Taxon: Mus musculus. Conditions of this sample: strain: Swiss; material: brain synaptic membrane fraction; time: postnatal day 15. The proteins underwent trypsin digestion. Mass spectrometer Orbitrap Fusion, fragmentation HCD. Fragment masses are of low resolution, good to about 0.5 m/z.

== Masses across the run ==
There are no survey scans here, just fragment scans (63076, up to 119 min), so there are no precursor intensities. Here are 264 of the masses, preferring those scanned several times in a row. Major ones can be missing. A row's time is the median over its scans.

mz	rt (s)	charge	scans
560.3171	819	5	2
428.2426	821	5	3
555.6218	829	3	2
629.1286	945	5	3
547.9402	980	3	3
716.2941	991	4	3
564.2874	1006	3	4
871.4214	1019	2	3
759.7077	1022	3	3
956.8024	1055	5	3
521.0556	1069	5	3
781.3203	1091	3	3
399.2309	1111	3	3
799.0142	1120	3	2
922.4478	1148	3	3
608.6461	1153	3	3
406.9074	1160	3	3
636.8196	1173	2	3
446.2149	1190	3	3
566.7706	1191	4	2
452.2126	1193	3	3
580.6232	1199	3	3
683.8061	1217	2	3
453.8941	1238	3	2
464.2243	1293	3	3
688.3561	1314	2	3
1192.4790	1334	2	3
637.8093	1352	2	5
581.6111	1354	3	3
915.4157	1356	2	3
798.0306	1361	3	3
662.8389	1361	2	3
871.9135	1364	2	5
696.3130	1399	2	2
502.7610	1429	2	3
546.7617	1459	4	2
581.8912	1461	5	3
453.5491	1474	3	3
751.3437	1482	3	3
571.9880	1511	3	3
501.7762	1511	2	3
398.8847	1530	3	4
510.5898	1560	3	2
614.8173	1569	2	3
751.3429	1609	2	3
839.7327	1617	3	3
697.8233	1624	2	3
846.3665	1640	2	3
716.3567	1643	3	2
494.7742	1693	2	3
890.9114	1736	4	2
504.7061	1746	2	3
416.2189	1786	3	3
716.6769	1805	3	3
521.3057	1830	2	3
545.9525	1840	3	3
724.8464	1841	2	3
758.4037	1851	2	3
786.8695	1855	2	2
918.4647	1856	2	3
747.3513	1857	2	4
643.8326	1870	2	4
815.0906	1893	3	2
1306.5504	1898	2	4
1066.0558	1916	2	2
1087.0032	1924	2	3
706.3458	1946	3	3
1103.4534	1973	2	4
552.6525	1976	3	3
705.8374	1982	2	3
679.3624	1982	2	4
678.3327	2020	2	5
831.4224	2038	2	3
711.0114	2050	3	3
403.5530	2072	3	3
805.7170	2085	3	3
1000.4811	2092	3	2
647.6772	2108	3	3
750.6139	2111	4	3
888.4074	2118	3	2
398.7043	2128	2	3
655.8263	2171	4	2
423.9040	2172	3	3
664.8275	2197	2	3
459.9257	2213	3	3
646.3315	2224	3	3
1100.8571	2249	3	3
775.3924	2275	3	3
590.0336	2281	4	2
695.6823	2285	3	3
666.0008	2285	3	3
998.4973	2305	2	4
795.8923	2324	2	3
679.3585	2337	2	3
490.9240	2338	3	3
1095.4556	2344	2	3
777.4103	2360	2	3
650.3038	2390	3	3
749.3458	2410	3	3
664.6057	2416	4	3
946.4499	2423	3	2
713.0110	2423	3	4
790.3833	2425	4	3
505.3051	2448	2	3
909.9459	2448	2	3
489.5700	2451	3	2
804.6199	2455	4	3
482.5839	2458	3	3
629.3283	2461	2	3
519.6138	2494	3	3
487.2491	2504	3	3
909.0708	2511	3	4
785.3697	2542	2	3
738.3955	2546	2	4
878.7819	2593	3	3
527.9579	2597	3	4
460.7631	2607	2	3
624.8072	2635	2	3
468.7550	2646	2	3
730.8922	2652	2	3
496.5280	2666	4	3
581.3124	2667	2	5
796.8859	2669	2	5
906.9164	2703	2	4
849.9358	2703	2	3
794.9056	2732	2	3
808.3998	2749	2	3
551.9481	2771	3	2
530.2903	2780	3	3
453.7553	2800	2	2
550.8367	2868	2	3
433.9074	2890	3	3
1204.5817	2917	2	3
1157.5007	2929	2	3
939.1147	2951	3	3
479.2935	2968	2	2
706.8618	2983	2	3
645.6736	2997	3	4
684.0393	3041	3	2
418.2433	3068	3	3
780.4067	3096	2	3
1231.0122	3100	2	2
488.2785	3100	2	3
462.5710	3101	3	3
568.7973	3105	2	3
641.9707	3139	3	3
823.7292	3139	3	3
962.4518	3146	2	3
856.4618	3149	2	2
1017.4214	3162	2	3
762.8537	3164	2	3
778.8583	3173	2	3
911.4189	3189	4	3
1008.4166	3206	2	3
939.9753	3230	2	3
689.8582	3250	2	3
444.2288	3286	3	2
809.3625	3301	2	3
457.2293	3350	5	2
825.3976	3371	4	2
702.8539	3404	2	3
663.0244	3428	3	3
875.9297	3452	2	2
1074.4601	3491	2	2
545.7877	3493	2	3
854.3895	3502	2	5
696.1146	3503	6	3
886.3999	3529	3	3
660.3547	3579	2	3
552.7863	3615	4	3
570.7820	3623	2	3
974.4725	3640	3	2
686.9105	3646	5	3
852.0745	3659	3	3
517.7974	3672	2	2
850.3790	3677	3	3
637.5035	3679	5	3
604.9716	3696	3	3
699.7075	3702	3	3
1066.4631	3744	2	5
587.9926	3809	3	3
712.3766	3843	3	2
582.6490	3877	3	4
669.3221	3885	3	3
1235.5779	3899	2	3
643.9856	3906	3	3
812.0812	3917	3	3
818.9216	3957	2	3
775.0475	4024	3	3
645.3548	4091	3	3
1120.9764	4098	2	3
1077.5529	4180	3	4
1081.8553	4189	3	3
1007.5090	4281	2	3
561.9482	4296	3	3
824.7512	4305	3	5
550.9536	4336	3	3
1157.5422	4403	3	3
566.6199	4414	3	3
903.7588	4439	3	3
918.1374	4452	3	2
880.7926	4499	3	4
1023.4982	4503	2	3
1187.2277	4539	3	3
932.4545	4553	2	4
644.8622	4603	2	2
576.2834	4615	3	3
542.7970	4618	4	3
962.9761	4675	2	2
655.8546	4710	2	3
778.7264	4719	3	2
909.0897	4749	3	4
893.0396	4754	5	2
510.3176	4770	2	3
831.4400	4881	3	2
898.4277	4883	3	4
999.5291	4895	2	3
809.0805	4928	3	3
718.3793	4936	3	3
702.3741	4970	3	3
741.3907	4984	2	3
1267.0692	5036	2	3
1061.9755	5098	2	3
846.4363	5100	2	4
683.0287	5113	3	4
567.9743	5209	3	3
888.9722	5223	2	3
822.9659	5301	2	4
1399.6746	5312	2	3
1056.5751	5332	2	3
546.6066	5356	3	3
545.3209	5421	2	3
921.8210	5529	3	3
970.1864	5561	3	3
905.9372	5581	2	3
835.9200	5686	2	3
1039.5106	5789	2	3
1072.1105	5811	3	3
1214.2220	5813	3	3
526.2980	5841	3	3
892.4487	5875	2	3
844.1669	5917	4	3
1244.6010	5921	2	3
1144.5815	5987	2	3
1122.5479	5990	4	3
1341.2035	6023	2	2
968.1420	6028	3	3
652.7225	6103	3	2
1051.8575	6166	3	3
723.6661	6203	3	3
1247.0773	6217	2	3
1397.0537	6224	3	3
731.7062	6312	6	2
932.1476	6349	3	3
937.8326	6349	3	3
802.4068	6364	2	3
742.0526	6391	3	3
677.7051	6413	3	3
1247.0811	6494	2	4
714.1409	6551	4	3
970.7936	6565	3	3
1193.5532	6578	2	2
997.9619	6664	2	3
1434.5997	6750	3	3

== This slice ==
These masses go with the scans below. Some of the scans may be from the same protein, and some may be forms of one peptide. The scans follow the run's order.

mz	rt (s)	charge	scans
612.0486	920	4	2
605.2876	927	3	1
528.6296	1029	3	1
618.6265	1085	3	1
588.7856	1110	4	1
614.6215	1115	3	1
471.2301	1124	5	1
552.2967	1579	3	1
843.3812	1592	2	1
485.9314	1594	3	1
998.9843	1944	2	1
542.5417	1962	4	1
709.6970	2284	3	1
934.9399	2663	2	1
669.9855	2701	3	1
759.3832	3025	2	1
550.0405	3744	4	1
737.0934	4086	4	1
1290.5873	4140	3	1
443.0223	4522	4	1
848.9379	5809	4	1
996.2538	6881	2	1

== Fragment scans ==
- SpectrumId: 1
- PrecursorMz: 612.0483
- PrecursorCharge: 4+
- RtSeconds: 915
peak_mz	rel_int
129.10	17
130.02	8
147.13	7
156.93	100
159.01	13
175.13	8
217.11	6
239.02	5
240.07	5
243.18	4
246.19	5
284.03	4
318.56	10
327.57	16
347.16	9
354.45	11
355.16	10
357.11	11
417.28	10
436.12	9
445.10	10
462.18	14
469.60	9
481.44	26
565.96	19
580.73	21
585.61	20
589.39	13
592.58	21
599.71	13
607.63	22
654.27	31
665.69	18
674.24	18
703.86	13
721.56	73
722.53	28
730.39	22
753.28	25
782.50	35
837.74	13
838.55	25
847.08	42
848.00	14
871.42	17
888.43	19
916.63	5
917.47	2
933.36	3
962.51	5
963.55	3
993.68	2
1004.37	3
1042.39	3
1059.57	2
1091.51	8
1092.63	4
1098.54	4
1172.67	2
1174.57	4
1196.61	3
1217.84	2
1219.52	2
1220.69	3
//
Likeliest peptide: RPQANSVESEQKEEWGKDTAR
Match confidence: 99%
Alternative assignments: none close
From: Serine/threonine-protein kinase MARK1 (Mark1, Q8VHJ5)
Fragment ions: 129.10 = a1, 156.93 = y1-H2O, 159.01 = imm(W), 175.13 = y1, 246.19 = y2, 284.03 = b5^2, 327.57 = b6^2, 347.16 = y3, 417.28 = y7^2, 436.12 = b4-NH3, 445.10 = y4-NH3, 462.18 = y4, 607.63 = prec-H2O^4, 654.27 = b6, 674.24 = y11^2, 753.28 = b7, 782.50 = y13^2, 847.08 = y14^2, 962.51 = y8, 963.55 = y8 isotope, 1091.51 = y9, 1092.63 = y9 isotope, 1098.54 = b10, 1219.52 = y10

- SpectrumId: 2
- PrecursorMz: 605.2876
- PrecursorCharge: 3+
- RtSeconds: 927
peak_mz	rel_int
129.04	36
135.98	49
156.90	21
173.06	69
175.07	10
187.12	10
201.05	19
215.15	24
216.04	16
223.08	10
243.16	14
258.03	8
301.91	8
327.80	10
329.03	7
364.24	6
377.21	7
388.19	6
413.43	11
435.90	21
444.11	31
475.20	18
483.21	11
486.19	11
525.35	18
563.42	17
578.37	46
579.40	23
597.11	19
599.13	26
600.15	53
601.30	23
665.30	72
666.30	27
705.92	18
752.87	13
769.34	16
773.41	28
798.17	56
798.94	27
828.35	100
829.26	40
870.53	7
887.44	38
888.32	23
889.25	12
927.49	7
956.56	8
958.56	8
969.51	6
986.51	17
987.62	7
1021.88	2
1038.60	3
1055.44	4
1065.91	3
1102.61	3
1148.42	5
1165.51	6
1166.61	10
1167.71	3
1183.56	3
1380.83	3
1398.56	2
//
Likeliest peptide: KSTASPSNNVYSGGSMAR
Match confidence: 99%
Alternative assignments: none close
From: Serine/threonine-protein kinase MARK1 (Mark1, Q8VHJ5)
Fragment ions: 135.98 = imm(Y), 175.07 = y1, 377.21 = y3, 388.19 = b4, 444.11 = b9^2, 475.20 = b5, 578.37 = y6 or y11^2, 665.30 = y7, 666.30 = y7 isotope, 773.41 = b8, 828.35 = y8, 829.26 = y8 isotope, 887.44 = b9, 888.32 = b9 isotope, 927.49 = y9, 969.51 = b10-NH3, 986.51 = b10, 987.62 = b10 isotope

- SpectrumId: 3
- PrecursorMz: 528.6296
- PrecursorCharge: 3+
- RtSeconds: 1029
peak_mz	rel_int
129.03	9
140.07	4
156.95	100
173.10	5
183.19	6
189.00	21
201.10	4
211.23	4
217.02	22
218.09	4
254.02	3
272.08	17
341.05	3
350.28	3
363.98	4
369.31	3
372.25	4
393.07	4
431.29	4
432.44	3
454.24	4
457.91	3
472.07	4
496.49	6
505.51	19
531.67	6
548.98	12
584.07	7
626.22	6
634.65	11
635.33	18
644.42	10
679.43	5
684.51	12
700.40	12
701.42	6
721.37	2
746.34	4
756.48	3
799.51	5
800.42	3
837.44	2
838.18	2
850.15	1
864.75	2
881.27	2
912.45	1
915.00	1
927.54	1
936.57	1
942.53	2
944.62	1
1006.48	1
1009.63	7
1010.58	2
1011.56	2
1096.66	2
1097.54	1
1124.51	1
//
Likeliest peptide: SEVTASPLVGPDRKK
Match confidence: 99%
Alternative assignments: none close
From: Serine/threonine-protein kinase MARK1 (Mark1, Q8VHJ5)
Fragment ions: 129.03 = y1-H2O, 189.00 = a2, 217.02 = b2, 431.29 = y3, 505.51 = y9^2, 548.98 = y10^2, 635.33 = y12^2, 684.51 = y13^2, 700.40 = y6, 701.42 = y6 isotope, 799.51 = y7, 800.42 = y7 isotope, 1009.63 = y9, 1010.58 = y9 isotope, 1096.66 = y10, 1097.54 = y10 isotope

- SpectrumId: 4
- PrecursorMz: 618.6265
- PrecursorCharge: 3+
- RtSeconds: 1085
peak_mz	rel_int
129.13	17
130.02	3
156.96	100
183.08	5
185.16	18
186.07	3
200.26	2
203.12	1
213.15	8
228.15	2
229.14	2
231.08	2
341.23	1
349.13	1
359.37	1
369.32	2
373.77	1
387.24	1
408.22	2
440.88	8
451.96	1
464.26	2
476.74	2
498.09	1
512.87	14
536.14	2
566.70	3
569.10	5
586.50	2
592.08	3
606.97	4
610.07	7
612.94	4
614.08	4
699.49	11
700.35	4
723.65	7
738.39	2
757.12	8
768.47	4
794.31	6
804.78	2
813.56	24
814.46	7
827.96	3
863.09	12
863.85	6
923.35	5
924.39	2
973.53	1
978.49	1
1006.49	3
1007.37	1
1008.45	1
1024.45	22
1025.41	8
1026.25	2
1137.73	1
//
Likeliest peptide: KVLDANNCDYEQRER picked at isotope +1
Match confidence: 99%
Alternative assignments: none close
From: MAP/microtubule affinity-regulating kinase 3 (Mark3, Q03141)
Fragment ions: 156.96 = y1-H2O, 440.88 = y6^2, 569.10 = b10^2, 606.97 = y9^2, 699.49 = y11^2, 738.39 = b7-NH3, 757.12 = y12^2, 813.56 = y13^2, 863.09 = y14^2

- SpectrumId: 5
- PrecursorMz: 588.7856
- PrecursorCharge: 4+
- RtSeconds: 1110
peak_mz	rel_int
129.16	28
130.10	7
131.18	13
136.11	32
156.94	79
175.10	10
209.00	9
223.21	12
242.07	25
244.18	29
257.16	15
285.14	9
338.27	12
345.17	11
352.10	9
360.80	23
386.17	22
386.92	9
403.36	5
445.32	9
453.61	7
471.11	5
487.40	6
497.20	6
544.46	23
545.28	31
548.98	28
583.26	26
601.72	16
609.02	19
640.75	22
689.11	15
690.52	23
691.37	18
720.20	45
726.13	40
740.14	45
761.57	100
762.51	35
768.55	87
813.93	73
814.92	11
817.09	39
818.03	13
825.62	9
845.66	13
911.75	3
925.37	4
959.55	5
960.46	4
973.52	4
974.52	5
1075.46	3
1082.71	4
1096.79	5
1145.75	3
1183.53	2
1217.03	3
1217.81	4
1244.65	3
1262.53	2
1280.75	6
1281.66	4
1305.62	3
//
Likeliest peptide: RSAAYNGPPASPSHETGAFAHAR
Match confidence: 99%
Alternative assignments: none close
From: Serine/threonine-protein kinase MARK1 (Mark1, Q8VHJ5)
Fragment ions: 129.16 = a1, 136.11 = imm(Y), 156.94 = y1-H2O, 175.10 = y1, 244.18 = b2, 360.80 = b7^2, 386.17 = b4, 545.28 = y16^3, 548.98 = y10^2 or b5, 583.26 = y5-H2O or y11-H2O^2, 640.75 = y12^2, 720.20 = b7 or y14^2, 761.57 = b15^2, 768.55 = y15^2, 817.09 = y16^2, 845.66 = y17^2, 959.55 = y9, 960.46 = y9 isotope, 1183.53 = y11, 1262.53 = y12-H2O, 1280.75 = y12, 1281.66 = y12 isotope

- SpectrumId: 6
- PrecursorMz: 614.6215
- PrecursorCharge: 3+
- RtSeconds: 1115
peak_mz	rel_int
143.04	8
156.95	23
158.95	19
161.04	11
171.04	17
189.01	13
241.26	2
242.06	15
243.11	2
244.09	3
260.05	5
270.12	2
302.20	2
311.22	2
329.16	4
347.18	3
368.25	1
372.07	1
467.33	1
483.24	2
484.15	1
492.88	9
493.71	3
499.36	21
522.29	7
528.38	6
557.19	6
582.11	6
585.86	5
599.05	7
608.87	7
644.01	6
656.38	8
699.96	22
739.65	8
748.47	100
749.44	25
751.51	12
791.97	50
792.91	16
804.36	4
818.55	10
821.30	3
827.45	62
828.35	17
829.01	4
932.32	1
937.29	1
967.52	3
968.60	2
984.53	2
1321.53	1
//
Likeliest peptide: STASPSNNVYSGGSMARR
Match confidence: 90%
Alternative assignments: none close
From: Serine/threonine-protein kinase MARK1 (Mark1, Q8VHJ5)
Fragment ions: 161.04 = a2, 171.04 = b2-H2O, 189.01 = b2, 242.06 = b3-H2O, 260.05 = b3, 347.18 = b4, 492.88 = y9^2, 499.36 = y14^3, 528.38 = y15^3, 585.86 = y17^3, 608.87 = prec-H2O^3, 656.38 = y12^2, 699.96 = y13^2, 739.65 = y14-H2O^2, 748.47 = y14^2, 791.97 = y15^2, 804.36 = y8-NH3, 818.55 = y16-H2O^2, 821.30 = y8, 827.45 = y16^2, 967.52 = y9-NH3, 968.60 = y9-NH3 isotope, 984.53 = y9

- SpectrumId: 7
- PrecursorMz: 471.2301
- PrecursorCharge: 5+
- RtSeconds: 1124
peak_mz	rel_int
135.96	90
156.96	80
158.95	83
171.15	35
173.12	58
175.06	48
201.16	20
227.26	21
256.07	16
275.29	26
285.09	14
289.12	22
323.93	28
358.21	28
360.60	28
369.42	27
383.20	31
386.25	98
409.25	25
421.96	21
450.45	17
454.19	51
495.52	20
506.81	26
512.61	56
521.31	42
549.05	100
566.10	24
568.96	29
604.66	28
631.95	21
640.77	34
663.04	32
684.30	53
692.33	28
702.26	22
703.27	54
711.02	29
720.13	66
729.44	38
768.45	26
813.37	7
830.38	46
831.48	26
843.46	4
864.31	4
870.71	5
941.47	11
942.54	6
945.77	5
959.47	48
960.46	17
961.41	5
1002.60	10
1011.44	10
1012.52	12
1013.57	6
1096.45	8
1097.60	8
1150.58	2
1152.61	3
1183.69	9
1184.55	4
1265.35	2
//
Same neutral mass as scan 5, at another charge and at about the same time. Recurring here: scan 5's b4, b7^2, y1, y9, y11, y12^2 and y15^2.
Likeliest peptide: RSAAYNGPPASPSHETGAFAHAR
Match confidence: 99%
Alternative assignments: none close
From: Serine/threonine-protein kinase MARK1 (Mark1, Q8VHJ5)
Fragment ions: 135.96 = imm(Y), 156.96 = y1-H2O, 175.06 = y1, 275.29 = b5^2, 358.21 = a4, 360.60 = b7^2, 383.20 = y3, 386.25 = b4, 409.25 = b8^2, 454.19 = y4, 512.61 = y15^3, 549.05 = b5 or y10^2, 631.95 = y12-H2O^2, 640.77 = y12^2, 663.04 = b6, 684.30 = y13^2, 692.33 = a7, 702.26 = b7-H2O, 703.27 = b21^3 or b7-NH3, 711.02 = y14-H2O^2, 720.13 = y14^2 or b7, 729.44 = y7, 768.45 = y15^2, 813.37 = y8-NH3, 830.38 = y8, 831.48 = y8 isotope, 959.47 = y9, 960.46 = y9 isotope, 1096.45 = y10, 1152.61 = b12-NH3, 1183.69 = y11, 1184.55 = y11 isotope

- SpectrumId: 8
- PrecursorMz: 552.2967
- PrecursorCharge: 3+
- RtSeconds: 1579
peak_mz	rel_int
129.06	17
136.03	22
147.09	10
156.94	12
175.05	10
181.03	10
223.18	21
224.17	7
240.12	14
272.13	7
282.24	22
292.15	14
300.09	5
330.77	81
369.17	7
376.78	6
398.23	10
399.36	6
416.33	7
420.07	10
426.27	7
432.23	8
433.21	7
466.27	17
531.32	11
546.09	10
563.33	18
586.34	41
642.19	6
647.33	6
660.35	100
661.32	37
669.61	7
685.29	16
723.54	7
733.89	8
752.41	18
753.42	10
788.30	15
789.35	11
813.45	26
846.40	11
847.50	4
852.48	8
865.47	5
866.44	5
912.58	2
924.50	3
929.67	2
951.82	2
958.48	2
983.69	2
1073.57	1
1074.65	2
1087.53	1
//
Likeliest peptide: KDSKAHEQALADLTK
Match confidence: 45%
Alternative assignments: RKLEDAETEHLVSK [5%]
More than one sequence is compatible with the scan.
From: Superkiller complex protein 2 (Skic2, Q6NZR5), if the peptide is right
Fragment ions, taking the likeliest candidate: 129.06 = y1-H2O, 147.09 = y1, 181.03 = y3^2, 330.77 = y6^2, 563.33 = y10^2, 660.35 = y6, 661.32 = y6 isotope, 924.50 = b8

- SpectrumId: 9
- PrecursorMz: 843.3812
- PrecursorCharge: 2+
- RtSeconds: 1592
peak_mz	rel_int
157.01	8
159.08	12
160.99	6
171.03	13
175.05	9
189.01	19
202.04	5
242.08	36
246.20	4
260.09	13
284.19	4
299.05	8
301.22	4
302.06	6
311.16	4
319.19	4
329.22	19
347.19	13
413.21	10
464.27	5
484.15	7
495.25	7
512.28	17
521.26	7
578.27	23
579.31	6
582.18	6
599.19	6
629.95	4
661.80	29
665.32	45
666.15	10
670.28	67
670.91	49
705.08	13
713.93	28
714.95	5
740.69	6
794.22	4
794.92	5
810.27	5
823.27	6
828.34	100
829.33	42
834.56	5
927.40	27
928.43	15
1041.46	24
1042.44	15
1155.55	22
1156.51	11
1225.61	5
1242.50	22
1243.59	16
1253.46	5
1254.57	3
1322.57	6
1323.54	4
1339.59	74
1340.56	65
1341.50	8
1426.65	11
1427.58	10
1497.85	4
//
Relative to scan 2, this peptide measures about 128.09 Da lighter. Recurring here: that scan's y1, y7, y8 and y9. Shifted by that mass: scan 2's b4 to 260.09 (b3 here), b5 to 347.19 (b4 here).
Likeliest peptide: STASPSNNVYSGGSMAR
Match confidence: 99%
Alternative assignments: none close
From: Serine/threonine-protein kinase MARK1 (Mark1, Q8VHJ5)
Fragment ions: 157.01 = y1-H2O, 160.99 = a2, 171.03 = b2-H2O, 175.05 = y1, 189.01 = b2, 242.08 = b3-H2O, 246.20 = y2, 260.09 = b3, 319.19 = a4, 329.22 = b4-H2O, 347.19 = b4, 512.28 = y10-H2O^2, 521.26 = y5, 578.27 = y6, 579.31 = y6 isotope, 665.32 = y7, 666.15 = y7 isotope, 670.28 = y13^2, 713.93 = y14^2, 810.27 = y8-H2O, 828.34 = y8, 829.33 = y8 isotope, 834.56 = prec-H2O^2, 927.40 = y9, 928.43 = y9 isotope, 1041.46 = y10, 1042.44 = y10 isotope, 1155.55 = y11, 1156.51 = y11 isotope, 1225.61 = y12-NH3, 1242.50 = y12, 1243.59 = y12 isotope, 1322.57 = y13-NH3, 1323.54 = y13-NH3 isotope, 1339.59 = y13, 1340.56 = y13 isotope, 1426.65 = y14, 1427.58 = y14 isotope

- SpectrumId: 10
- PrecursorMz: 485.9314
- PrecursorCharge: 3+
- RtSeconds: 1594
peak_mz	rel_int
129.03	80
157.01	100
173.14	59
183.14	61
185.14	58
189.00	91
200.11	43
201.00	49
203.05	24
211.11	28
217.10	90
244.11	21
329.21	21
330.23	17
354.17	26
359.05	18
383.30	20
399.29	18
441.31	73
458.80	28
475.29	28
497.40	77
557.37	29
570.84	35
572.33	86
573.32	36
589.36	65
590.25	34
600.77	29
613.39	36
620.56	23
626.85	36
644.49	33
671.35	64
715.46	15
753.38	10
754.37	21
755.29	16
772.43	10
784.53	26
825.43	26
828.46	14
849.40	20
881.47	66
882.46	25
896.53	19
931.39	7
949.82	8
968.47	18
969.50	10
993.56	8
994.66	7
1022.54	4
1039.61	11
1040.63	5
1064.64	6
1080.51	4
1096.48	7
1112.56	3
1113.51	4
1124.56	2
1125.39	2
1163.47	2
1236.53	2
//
Compared with scan 3, this peptide measures about 128.09 Da lighter. Shared peaks include that scan's b2. Moved by the same mass, divided by the ion's charge: that scan's y6 to 572.33 (y5 here), y7 to 671.35 (y6 here), y9 to 881.47 (y8 here), y9^2 to 441.31 (y8^2 here), y10 to 968.47 (y9 here).
Likeliest peptide: SEVTASPLVGPDRK
Match confidence: 98%
Alternative assignments: none close
From: Serine/threonine-protein kinase MARK1 (Mark1, Q8VHJ5)
Fragment ions: 129.03 = y1-H2O, 189.00 = a2, 217.10 = b2, 399.29 = b4-H2O, 441.31 = y8^2, 557.37 = b6-H2O, 570.84 = y11^2, 572.33 = y5, 573.32 = y5 isotope, 620.56 = y12^2, 671.35 = y6, 784.53 = y7, 881.47 = y8, 882.46 = y8 isotope, 968.47 = y9, 969.50 = y9 isotope, 1022.54 = y10-NH3, 1039.61 = y10, 1040.63 = y10 isotope

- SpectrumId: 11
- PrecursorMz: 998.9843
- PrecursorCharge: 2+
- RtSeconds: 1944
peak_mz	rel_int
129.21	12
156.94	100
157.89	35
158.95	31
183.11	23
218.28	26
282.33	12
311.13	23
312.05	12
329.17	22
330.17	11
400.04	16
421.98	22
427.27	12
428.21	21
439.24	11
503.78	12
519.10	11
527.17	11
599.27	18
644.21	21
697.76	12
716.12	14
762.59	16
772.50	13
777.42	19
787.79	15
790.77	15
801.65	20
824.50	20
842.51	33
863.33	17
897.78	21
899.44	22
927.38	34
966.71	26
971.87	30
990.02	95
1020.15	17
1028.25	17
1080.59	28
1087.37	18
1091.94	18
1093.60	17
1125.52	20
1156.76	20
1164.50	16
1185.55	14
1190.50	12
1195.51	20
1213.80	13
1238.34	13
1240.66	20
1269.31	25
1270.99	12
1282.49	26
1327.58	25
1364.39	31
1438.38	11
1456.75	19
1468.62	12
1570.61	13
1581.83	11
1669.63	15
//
Likeliest peptide: KSAELDASDSSSSSNLSLAK
Match confidence: 90%
Alternative assignments: none close
From: MAP/microtubule affinity-regulating kinase 3 (Mark3, Q03141)
Fragment ions: 129.21 = y1-H2O, 218.28 = y2, 644.21 = b6, 899.44 = b9-H2O, 990.02 = prec-H2O^2, 1080.59 = y11, 1195.51 = y12, 1282.49 = y13, 1468.62 = y15, 1581.83 = y16

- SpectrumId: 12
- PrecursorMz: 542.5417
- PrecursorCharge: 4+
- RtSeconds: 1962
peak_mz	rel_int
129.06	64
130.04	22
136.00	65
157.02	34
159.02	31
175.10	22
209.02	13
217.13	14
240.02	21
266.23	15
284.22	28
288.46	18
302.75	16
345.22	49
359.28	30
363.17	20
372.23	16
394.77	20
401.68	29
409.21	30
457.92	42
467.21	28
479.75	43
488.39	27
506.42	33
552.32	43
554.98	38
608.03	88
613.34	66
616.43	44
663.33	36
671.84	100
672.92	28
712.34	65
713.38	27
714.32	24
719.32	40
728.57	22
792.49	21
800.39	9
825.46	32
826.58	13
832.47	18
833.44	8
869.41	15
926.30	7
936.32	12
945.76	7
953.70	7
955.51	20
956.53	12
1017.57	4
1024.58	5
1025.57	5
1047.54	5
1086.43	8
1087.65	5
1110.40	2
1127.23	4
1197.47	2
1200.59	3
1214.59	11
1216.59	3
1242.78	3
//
Likeliest peptide: KETDIRSQQQQLVESLHK
Match confidence: 99%
Alternative assignments: none close
From: Nuclear pore complex protein Nup54 (Nup54, Q8BTS4)
Fragment ions: 129.06 = y1-H2O, 266.23 = y2-H2O, 284.22 = y2, 359.28 = b3, 363.17 = b9^3 or b6-H2O^2, 372.23 = b6^2, 467.21 = y4-NH3, 479.75 = b8^2, 608.03 = b10^2, 613.34 = y5, 671.84 = b11^2, 712.34 = y6, 713.38 = y6 isotope, 728.57 = b12^2, 825.46 = y7, 826.58 = y7 isotope, 953.70 = y8, 955.51 = y16^2, 1086.43 = b9, 1214.59 = b10

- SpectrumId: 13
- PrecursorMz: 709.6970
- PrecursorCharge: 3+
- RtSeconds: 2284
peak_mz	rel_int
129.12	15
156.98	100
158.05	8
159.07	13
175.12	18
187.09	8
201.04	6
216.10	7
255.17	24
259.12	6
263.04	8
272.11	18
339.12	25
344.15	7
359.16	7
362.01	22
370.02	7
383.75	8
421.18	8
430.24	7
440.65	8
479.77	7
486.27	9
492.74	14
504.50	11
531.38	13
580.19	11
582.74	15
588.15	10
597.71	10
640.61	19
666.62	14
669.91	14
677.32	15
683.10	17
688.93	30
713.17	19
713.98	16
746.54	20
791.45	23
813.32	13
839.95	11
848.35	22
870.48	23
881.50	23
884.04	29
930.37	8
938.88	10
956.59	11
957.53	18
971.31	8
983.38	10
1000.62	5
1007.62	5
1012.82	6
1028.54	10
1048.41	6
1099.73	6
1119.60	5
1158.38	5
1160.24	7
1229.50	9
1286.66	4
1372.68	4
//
Likeliest peptide: GRISVSLQEEASGGPQTASPR
Match confidence: 99%
Alternative assignments: none close
From: Patatin-like phospholipase domain-containing protein 6 (Pnpla6, Q3TRM4)
Fragment ions: 156.98 = y1-H2O, 175.12 = y1, 255.17 = y2-NH3, 272.11 = y2, 359.16 = y3, 421.18 = b8^2, 430.24 = y4, 531.38 = y5, 677.32 = b14-H2O^2, 813.32 = y8, 870.48 = y9, 957.53 = y10 or y19^2, 1028.54 = y11, 1099.73 = b10, 1286.66 = y13

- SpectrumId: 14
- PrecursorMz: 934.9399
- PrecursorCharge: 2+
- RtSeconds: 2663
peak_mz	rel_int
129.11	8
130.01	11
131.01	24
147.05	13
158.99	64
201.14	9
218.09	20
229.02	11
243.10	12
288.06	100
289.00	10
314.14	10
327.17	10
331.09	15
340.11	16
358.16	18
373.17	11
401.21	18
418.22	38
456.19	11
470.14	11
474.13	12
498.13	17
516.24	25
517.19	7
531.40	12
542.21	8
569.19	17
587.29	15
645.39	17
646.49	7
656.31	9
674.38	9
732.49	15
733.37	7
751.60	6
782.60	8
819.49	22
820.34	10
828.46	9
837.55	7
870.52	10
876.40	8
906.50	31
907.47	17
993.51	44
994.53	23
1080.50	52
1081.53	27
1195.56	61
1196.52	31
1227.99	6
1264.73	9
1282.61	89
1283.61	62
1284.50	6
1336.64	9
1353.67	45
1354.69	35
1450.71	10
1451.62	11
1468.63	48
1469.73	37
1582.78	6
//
Relative to scan 11, this peptide measures about 128.09 Da lighter. Shared peaks include that scan's y2, y11, y12, y13 and y15. Moved by the same mass: scan 11's b6 to 516.24 (b5 here).
Likeliest peptide: SAELDASDSSSSSNLSLAK
Match confidence: 99%
Alternative assignments: none close
From: MAP/microtubule affinity-regulating kinase 3 (Mark3, Q03141)
Fragment ions: 129.11 = y1-H2O, 130.01 = y1-NH3, 131.01 = a2, 147.05 = y1, 158.99 = b2, 201.14 = y2-NH3, 218.09 = y2, 288.06 = b3, 314.14 = y3-NH3, 331.09 = y3, 373.17 = a4, 401.21 = b4, 418.22 = y4, 498.13 = b5-H2O, 516.24 = b5, 517.19 = b5 isotope, 531.40 = y5, 569.19 = b6-H2O, 587.29 = b6, 645.39 = y6, 646.49 = y6 isotope, 656.31 = b7-H2O, 674.38 = b7, 732.49 = y7, 733.37 = y7 isotope, 782.60 = y16-H2O^2, 819.49 = y8, 820.34 = y8 isotope, 876.40 = b9, 906.50 = y9, 907.47 = y9 isotope, 993.51 = y10, 994.53 = y10 isotope, 1080.50 = y11, 1081.53 = y11 isotope, 1195.56 = y12, 1196.52 = y12 isotope, 1282.61 = y13, 1283.61 = y13 isotope, 1336.64 = y14-NH3, 1353.67 = y14, 1354.69 = y14 isotope, 1450.71 = y15-H2O, 1451.62 = b15, 1468.63 = y15, 1469.73 = y15 isotope

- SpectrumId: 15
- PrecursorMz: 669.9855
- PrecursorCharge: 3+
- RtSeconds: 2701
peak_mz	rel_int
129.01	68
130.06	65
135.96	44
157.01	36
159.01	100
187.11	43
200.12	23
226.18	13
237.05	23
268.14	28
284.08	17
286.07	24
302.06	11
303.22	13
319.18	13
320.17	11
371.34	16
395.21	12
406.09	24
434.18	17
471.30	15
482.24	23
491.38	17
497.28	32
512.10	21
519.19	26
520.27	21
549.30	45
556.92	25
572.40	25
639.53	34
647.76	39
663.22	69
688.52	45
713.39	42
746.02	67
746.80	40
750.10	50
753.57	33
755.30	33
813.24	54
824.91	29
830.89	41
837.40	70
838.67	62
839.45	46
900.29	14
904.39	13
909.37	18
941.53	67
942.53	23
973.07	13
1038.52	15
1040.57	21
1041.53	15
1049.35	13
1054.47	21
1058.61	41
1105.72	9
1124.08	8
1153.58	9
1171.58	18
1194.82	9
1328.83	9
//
Likeliest peptide: KPPEFEGGESLSSGSLCQR
Match confidence: 90%
Alternative assignments: none close
From: Serine/threonine-protein kinase MARK1 (Mark1, Q8VHJ5)
Fragment ions: 157.01 = y1-H2O, 226.18 = b2, 286.07 = y2-NH3, 303.22 = y2, 406.09 = y3, 434.18 = b4-H2O, 519.19 = y4, 663.22 = y6, 750.10 = y7, 837.40 = y8, 1058.61 = b10, 1153.58 = b11-H2O, 1171.58 = b11

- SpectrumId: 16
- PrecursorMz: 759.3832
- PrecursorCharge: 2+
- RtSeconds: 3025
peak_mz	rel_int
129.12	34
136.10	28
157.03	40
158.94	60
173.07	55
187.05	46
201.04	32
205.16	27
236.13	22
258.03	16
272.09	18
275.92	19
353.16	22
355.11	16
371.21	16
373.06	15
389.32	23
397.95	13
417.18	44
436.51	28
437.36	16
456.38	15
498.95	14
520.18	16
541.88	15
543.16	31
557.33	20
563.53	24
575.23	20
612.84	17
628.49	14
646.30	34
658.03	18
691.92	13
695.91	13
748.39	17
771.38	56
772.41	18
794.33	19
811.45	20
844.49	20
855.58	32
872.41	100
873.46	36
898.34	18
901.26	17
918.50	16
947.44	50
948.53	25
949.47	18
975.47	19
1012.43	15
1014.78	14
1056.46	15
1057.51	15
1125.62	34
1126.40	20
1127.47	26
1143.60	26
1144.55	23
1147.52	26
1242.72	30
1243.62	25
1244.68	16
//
Likeliest peptide: RFLPQETPSSVADA
Match confidence: 99%
Alternative assignments: none close
From: Patatin-like phospholipase domain-containing protein 6 (Pnpla6, Q3TRM4)
Fragment ions: 129.12 = a1, 187.05 = y2-H2O, 205.16 = y2, 389.32 = a3, 417.18 = b3, 646.30 = y7, 771.38 = b6, 772.41 = b6 isotope, 844.49 = a7, 872.41 = b7, 873.46 = b7 isotope, 1056.46 = b9, 1125.62 = b10-H2O, 1143.60 = b10, 1144.55 = b10 isotope, 1242.72 = b11, 1243.62 = b11 isotope

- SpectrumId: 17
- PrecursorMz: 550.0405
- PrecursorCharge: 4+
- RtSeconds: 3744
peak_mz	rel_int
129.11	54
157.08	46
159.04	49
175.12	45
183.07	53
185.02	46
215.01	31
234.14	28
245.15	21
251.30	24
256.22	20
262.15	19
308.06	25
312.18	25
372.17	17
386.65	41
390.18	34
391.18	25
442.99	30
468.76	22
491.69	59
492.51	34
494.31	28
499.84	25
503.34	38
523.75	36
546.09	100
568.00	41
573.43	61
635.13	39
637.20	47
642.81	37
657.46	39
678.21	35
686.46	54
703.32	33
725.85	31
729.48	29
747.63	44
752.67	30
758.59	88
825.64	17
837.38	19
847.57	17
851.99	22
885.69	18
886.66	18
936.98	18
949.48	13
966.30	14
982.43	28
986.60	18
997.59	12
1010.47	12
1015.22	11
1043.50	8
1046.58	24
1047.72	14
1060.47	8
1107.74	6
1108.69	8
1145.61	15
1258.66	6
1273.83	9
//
Likeliest peptide: LNPWADKVKVPDMAEIQSR
Match confidence: 99%
Alternative assignments: none close
From: Patatin-like phospholipase domain-containing protein 6 (Pnpla6, Q3TRM4)
Fragment ions: 157.08 = y1-H2O, 159.04 = imm(W), 175.12 = y1, 245.15 = y2-NH3, 256.22 = b4^2, 262.15 = y2, 308.06 = b3-NH3, 372.17 = y3-H2O, 390.18 = y3, 494.31 = b4-NH3, 503.34 = y4, 523.75 = y9^2, 573.43 = y10^2, 637.20 = y11^2, 657.46 = y17^3, 703.32 = y6, 747.63 = b13^2, 825.64 = b7, 936.98 = y16^2, 949.48 = y8, 1046.58 = y9, 1047.72 = y9 isotope, 1145.61 = y10, 1273.83 = y11

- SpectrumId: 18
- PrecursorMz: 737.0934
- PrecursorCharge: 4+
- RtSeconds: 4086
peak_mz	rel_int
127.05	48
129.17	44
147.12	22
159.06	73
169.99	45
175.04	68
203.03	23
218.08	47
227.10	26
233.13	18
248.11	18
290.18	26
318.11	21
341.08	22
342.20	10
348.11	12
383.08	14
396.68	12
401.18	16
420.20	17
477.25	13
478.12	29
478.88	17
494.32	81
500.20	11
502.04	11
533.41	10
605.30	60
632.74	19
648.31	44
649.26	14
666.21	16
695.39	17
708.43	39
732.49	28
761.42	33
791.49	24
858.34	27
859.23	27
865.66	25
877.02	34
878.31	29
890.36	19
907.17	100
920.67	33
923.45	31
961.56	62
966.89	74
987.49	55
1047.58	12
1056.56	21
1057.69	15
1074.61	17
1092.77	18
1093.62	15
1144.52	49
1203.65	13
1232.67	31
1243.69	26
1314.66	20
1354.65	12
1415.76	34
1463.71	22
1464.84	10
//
Likeliest peptide: WMNVGHEEEELKPYSEPELDLSDAK
Match confidence: 99%
Alternative assignments: none close
From: Serine/threonine-protein kinase MARK1 (Mark1, Q8VHJ5)
Fragment ions: 129.17 = y1-H2O, 147.12 = y1, 159.06 = imm(W), 218.08 = y2, 290.18 = a2, 318.11 = b2, 420.20 = y4, 494.32 = y9^2, 533.41 = y5, 648.31 = y6, 649.26 = y6 isotope, 732.49 = y13^2, 761.42 = y7, 877.02 = y23^3, 890.36 = y8, 920.67 = y24^3, 987.49 = y9, 1203.65 = y11, 1314.66 = y23^2, 1354.65 = b11, 1463.71 = y13, 1464.84 = y13 isotope

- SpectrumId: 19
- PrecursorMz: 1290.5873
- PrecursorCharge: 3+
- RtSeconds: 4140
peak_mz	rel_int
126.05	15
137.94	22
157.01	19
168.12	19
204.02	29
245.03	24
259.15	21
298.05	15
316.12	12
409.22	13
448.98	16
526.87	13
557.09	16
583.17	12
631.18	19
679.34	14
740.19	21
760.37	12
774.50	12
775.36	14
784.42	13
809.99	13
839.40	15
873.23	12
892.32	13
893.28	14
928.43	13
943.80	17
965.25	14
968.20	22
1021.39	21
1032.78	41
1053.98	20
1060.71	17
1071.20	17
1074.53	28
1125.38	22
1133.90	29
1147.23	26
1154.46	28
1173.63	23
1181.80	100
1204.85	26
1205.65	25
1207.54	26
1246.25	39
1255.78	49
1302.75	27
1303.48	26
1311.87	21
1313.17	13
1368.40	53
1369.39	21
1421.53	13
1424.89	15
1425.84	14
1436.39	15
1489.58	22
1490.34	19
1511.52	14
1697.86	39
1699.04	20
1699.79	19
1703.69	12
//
Likeliest peptide: RAACEQLHQQQQQQQEETTAATLLLQGEEEGEED picked at isotope +1
Match confidence: 55%
Alternative assignments: RAACEQLHQQQQQQQ(+0.98)EETTAATLLLQGEEEGEED [20%]; RAACEQLHQQQQQQ(+0.98)QEETTAATLLLQGEEEGEED [5%]
From: Transcriptional activator protein Pur-alpha (Pura, P42669)
Fragment ions, taking the likeliest candidate: 245.03 = y2-H2O, 448.98 = y4, 775.36 = b13^2, 839.40 = b14^2, 892.32 = b8-NH3, 893.28 = y8, 968.20 = b16^2, 1021.39 = y9, 1032.78 = b17^2, 1133.90 = b19^2, 1204.85 = b21^2, 1246.25 = b33^3 or b22-H2O^2, 1302.75 = b23-H2O^2, 1311.87 = b23^2, 1368.40 = b24^2, 1421.53 = b12, 1424.89 = b25^2

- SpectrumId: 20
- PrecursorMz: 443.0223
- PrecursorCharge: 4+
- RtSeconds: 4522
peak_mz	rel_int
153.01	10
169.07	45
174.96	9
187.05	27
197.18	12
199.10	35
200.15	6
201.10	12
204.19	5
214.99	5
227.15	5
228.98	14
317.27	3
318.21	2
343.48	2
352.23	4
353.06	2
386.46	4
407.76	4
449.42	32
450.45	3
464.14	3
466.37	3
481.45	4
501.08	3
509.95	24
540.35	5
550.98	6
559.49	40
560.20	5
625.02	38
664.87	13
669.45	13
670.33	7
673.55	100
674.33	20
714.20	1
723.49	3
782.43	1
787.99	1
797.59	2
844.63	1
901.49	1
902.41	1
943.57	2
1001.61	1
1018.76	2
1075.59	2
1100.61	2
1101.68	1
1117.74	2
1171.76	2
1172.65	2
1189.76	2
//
Likeliest peptide: LIPVPMVGFKELLRR picked at isotope +1
Match confidence: 99%
Alternative assignments: none close
From: Nuclear pore complex protein Nup54 (Nup54, Q8BTS4)
Fragment ions: 174.96 = y1, 199.10 = a2, 227.15 = b2, 407.76 = y6^2, 449.42 = y11^3, 481.45 = y7^2, 509.95 = y8^2, 540.35 = y4-NH3, 559.49 = y9^2, 625.02 = y10^2, 664.87 = y11-NH3^2 or y11-H2O^2, 669.45 = y5-NH3, 670.33 = y5-NH3 isotope, 673.55 = y11^2, 1100.61 = y9-NH3, 1101.68 = y9-NH3 isotope, 1117.74 = y9

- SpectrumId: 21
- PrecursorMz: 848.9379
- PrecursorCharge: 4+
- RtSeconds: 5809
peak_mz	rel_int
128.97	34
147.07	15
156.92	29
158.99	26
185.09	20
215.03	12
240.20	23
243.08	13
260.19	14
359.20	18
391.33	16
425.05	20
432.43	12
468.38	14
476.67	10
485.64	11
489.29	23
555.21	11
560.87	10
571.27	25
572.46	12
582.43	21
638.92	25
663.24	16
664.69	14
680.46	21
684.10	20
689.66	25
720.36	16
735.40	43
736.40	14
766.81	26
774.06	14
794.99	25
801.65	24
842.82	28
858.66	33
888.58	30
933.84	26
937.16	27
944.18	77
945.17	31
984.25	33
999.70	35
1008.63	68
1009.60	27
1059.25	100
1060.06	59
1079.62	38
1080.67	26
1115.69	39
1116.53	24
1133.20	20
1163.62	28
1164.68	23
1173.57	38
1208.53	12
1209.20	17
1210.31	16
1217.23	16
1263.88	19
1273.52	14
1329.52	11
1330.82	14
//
Likeliest peptide: KEPPPSVLEADLTEGDLANSHLPSEVLYMLK
Match confidence: 99%
Alternative assignments: none close
From: Patatin-like phospholipase domain-containing protein 6 (Pnpla6, Q3TRM4)
Fragment ions: 147.07 = y1, 240.20 = b2-H2O, 260.19 = y2, 391.33 = y3, 425.05 = b8^2, 489.29 = b9^2, 582.43 = b11^2, 638.92 = b12^2, 689.66 = b13^2, 735.40 = b7, 736.40 = b7 isotope, 801.65 = y14^2, 944.18 = y17^2, 999.70 = y18-H2O^2, 1008.63 = y18^2, 1059.25 = y19^2, 1079.62 = y9, 1080.67 = y9 isotope, 1115.69 = y20^2, 1163.62 = b11, 1164.68 = b11 isotope, 1173.57 = y21^2, 1208.53 = y22^2, 1273.52 = y23^2, 1329.52 = y11 or y24^2

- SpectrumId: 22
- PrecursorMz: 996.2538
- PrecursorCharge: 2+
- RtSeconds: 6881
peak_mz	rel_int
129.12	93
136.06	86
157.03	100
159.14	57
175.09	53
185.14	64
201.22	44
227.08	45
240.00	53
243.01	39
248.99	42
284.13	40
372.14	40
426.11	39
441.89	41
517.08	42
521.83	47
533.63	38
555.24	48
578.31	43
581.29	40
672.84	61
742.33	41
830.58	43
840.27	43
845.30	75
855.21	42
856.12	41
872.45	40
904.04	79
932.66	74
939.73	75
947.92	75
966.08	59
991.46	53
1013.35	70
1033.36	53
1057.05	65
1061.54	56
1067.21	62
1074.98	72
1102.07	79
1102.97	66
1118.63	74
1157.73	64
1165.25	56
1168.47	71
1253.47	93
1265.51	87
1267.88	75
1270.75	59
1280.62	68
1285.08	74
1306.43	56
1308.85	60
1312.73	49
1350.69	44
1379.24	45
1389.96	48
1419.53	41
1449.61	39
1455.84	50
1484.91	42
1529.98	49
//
Likeliest peptide: no peptide assigned

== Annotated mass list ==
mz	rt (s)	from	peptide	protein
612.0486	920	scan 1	RPQANSVESEQKEEWGKDTAR	Mark1
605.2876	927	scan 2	KSTASPSNNVYSGGSMAR	Mark1
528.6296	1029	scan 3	SEVTASPLVGPDRKK	Mark1
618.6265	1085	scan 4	KVLDANNCDYEQRER picked at isotope +1	Mark3
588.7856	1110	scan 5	RSAAYNGPPASPSHETGAFAHAR	Mark1
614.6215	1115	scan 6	STASPSNNVYSGGSMARR	Mark1
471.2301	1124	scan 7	RSAAYNGPPASPSHETGAFAHAR	Mark1
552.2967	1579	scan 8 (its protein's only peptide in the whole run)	KDSKAHEQALADLTK (only a guess)	Skic2, if the peptide is right (rests on one peptide)
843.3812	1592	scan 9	STASPSNNVYSGGSMAR	Mark1
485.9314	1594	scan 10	SEVTASPLVGPDRK	Mark1
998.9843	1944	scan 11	KSAELDASDSSSSSNLSLAK	Mark3
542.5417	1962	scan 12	KETDIRSQQQQLVESLHK	Nup54
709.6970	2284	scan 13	GRISVSLQEEASGGPQTASPR	Pnpla6
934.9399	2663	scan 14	SAELDASDSSSSSNLSLAK	Mark3
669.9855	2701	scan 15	KPPEFEGGESLSSGSLCQR	Mark1
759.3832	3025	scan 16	RFLPQETPSSVADA	Pnpla6
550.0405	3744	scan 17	LNPWADKVKVPDMAEIQSR	Pnpla6
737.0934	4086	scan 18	WMNVGHEEEELKPYSEPELDLSDAK	Mark1
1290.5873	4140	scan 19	RAACEQLHQQQQQQQEETTAATLLLQGEEEGEED picked at isotope +1 (modification uncertain)	Pura
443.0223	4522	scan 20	LIPVPMVGFKELLRR picked at isotope +1	Nup54
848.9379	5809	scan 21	KEPPPSVLEADLTEGDLANSHLPSEVLYMLK	Pnpla6
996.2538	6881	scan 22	unknown	-

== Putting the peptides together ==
- Scans 1, 2, 3, 5, 6, 7, 9, 10, 15 and 18: 9 peptides of Serine/threonine-protein kinase MARK1 (Mark1, Q8VHJ5). These scans cover residues 310-334, 371-389, 439-459, 470-502 and 623-645 of its 795 residues.
- Scans 4, 11 and 14: 3 peptides of MAP/microtubule affinity-regulating kinase 3 (Mark3, Q03141). These scans cover residues 367-386 and 681-695 of its 753 residues.
- Scans 12 and 20: 2 peptides of Nuclear pore complex protein Nup54 (Nup54, Q8BTS4). These scans cover residues 201-218 and 325-339 of its 510 residues.
- Scans 13, 16, 17 and 21: 4 peptides of Patatin-like phospholipase domain-containing protein 6 (Pnpla6, Q3TRM4). These scans cover residues 145-175, 428-448, 1164-1182 and 1342-1355 of its 1355 residues.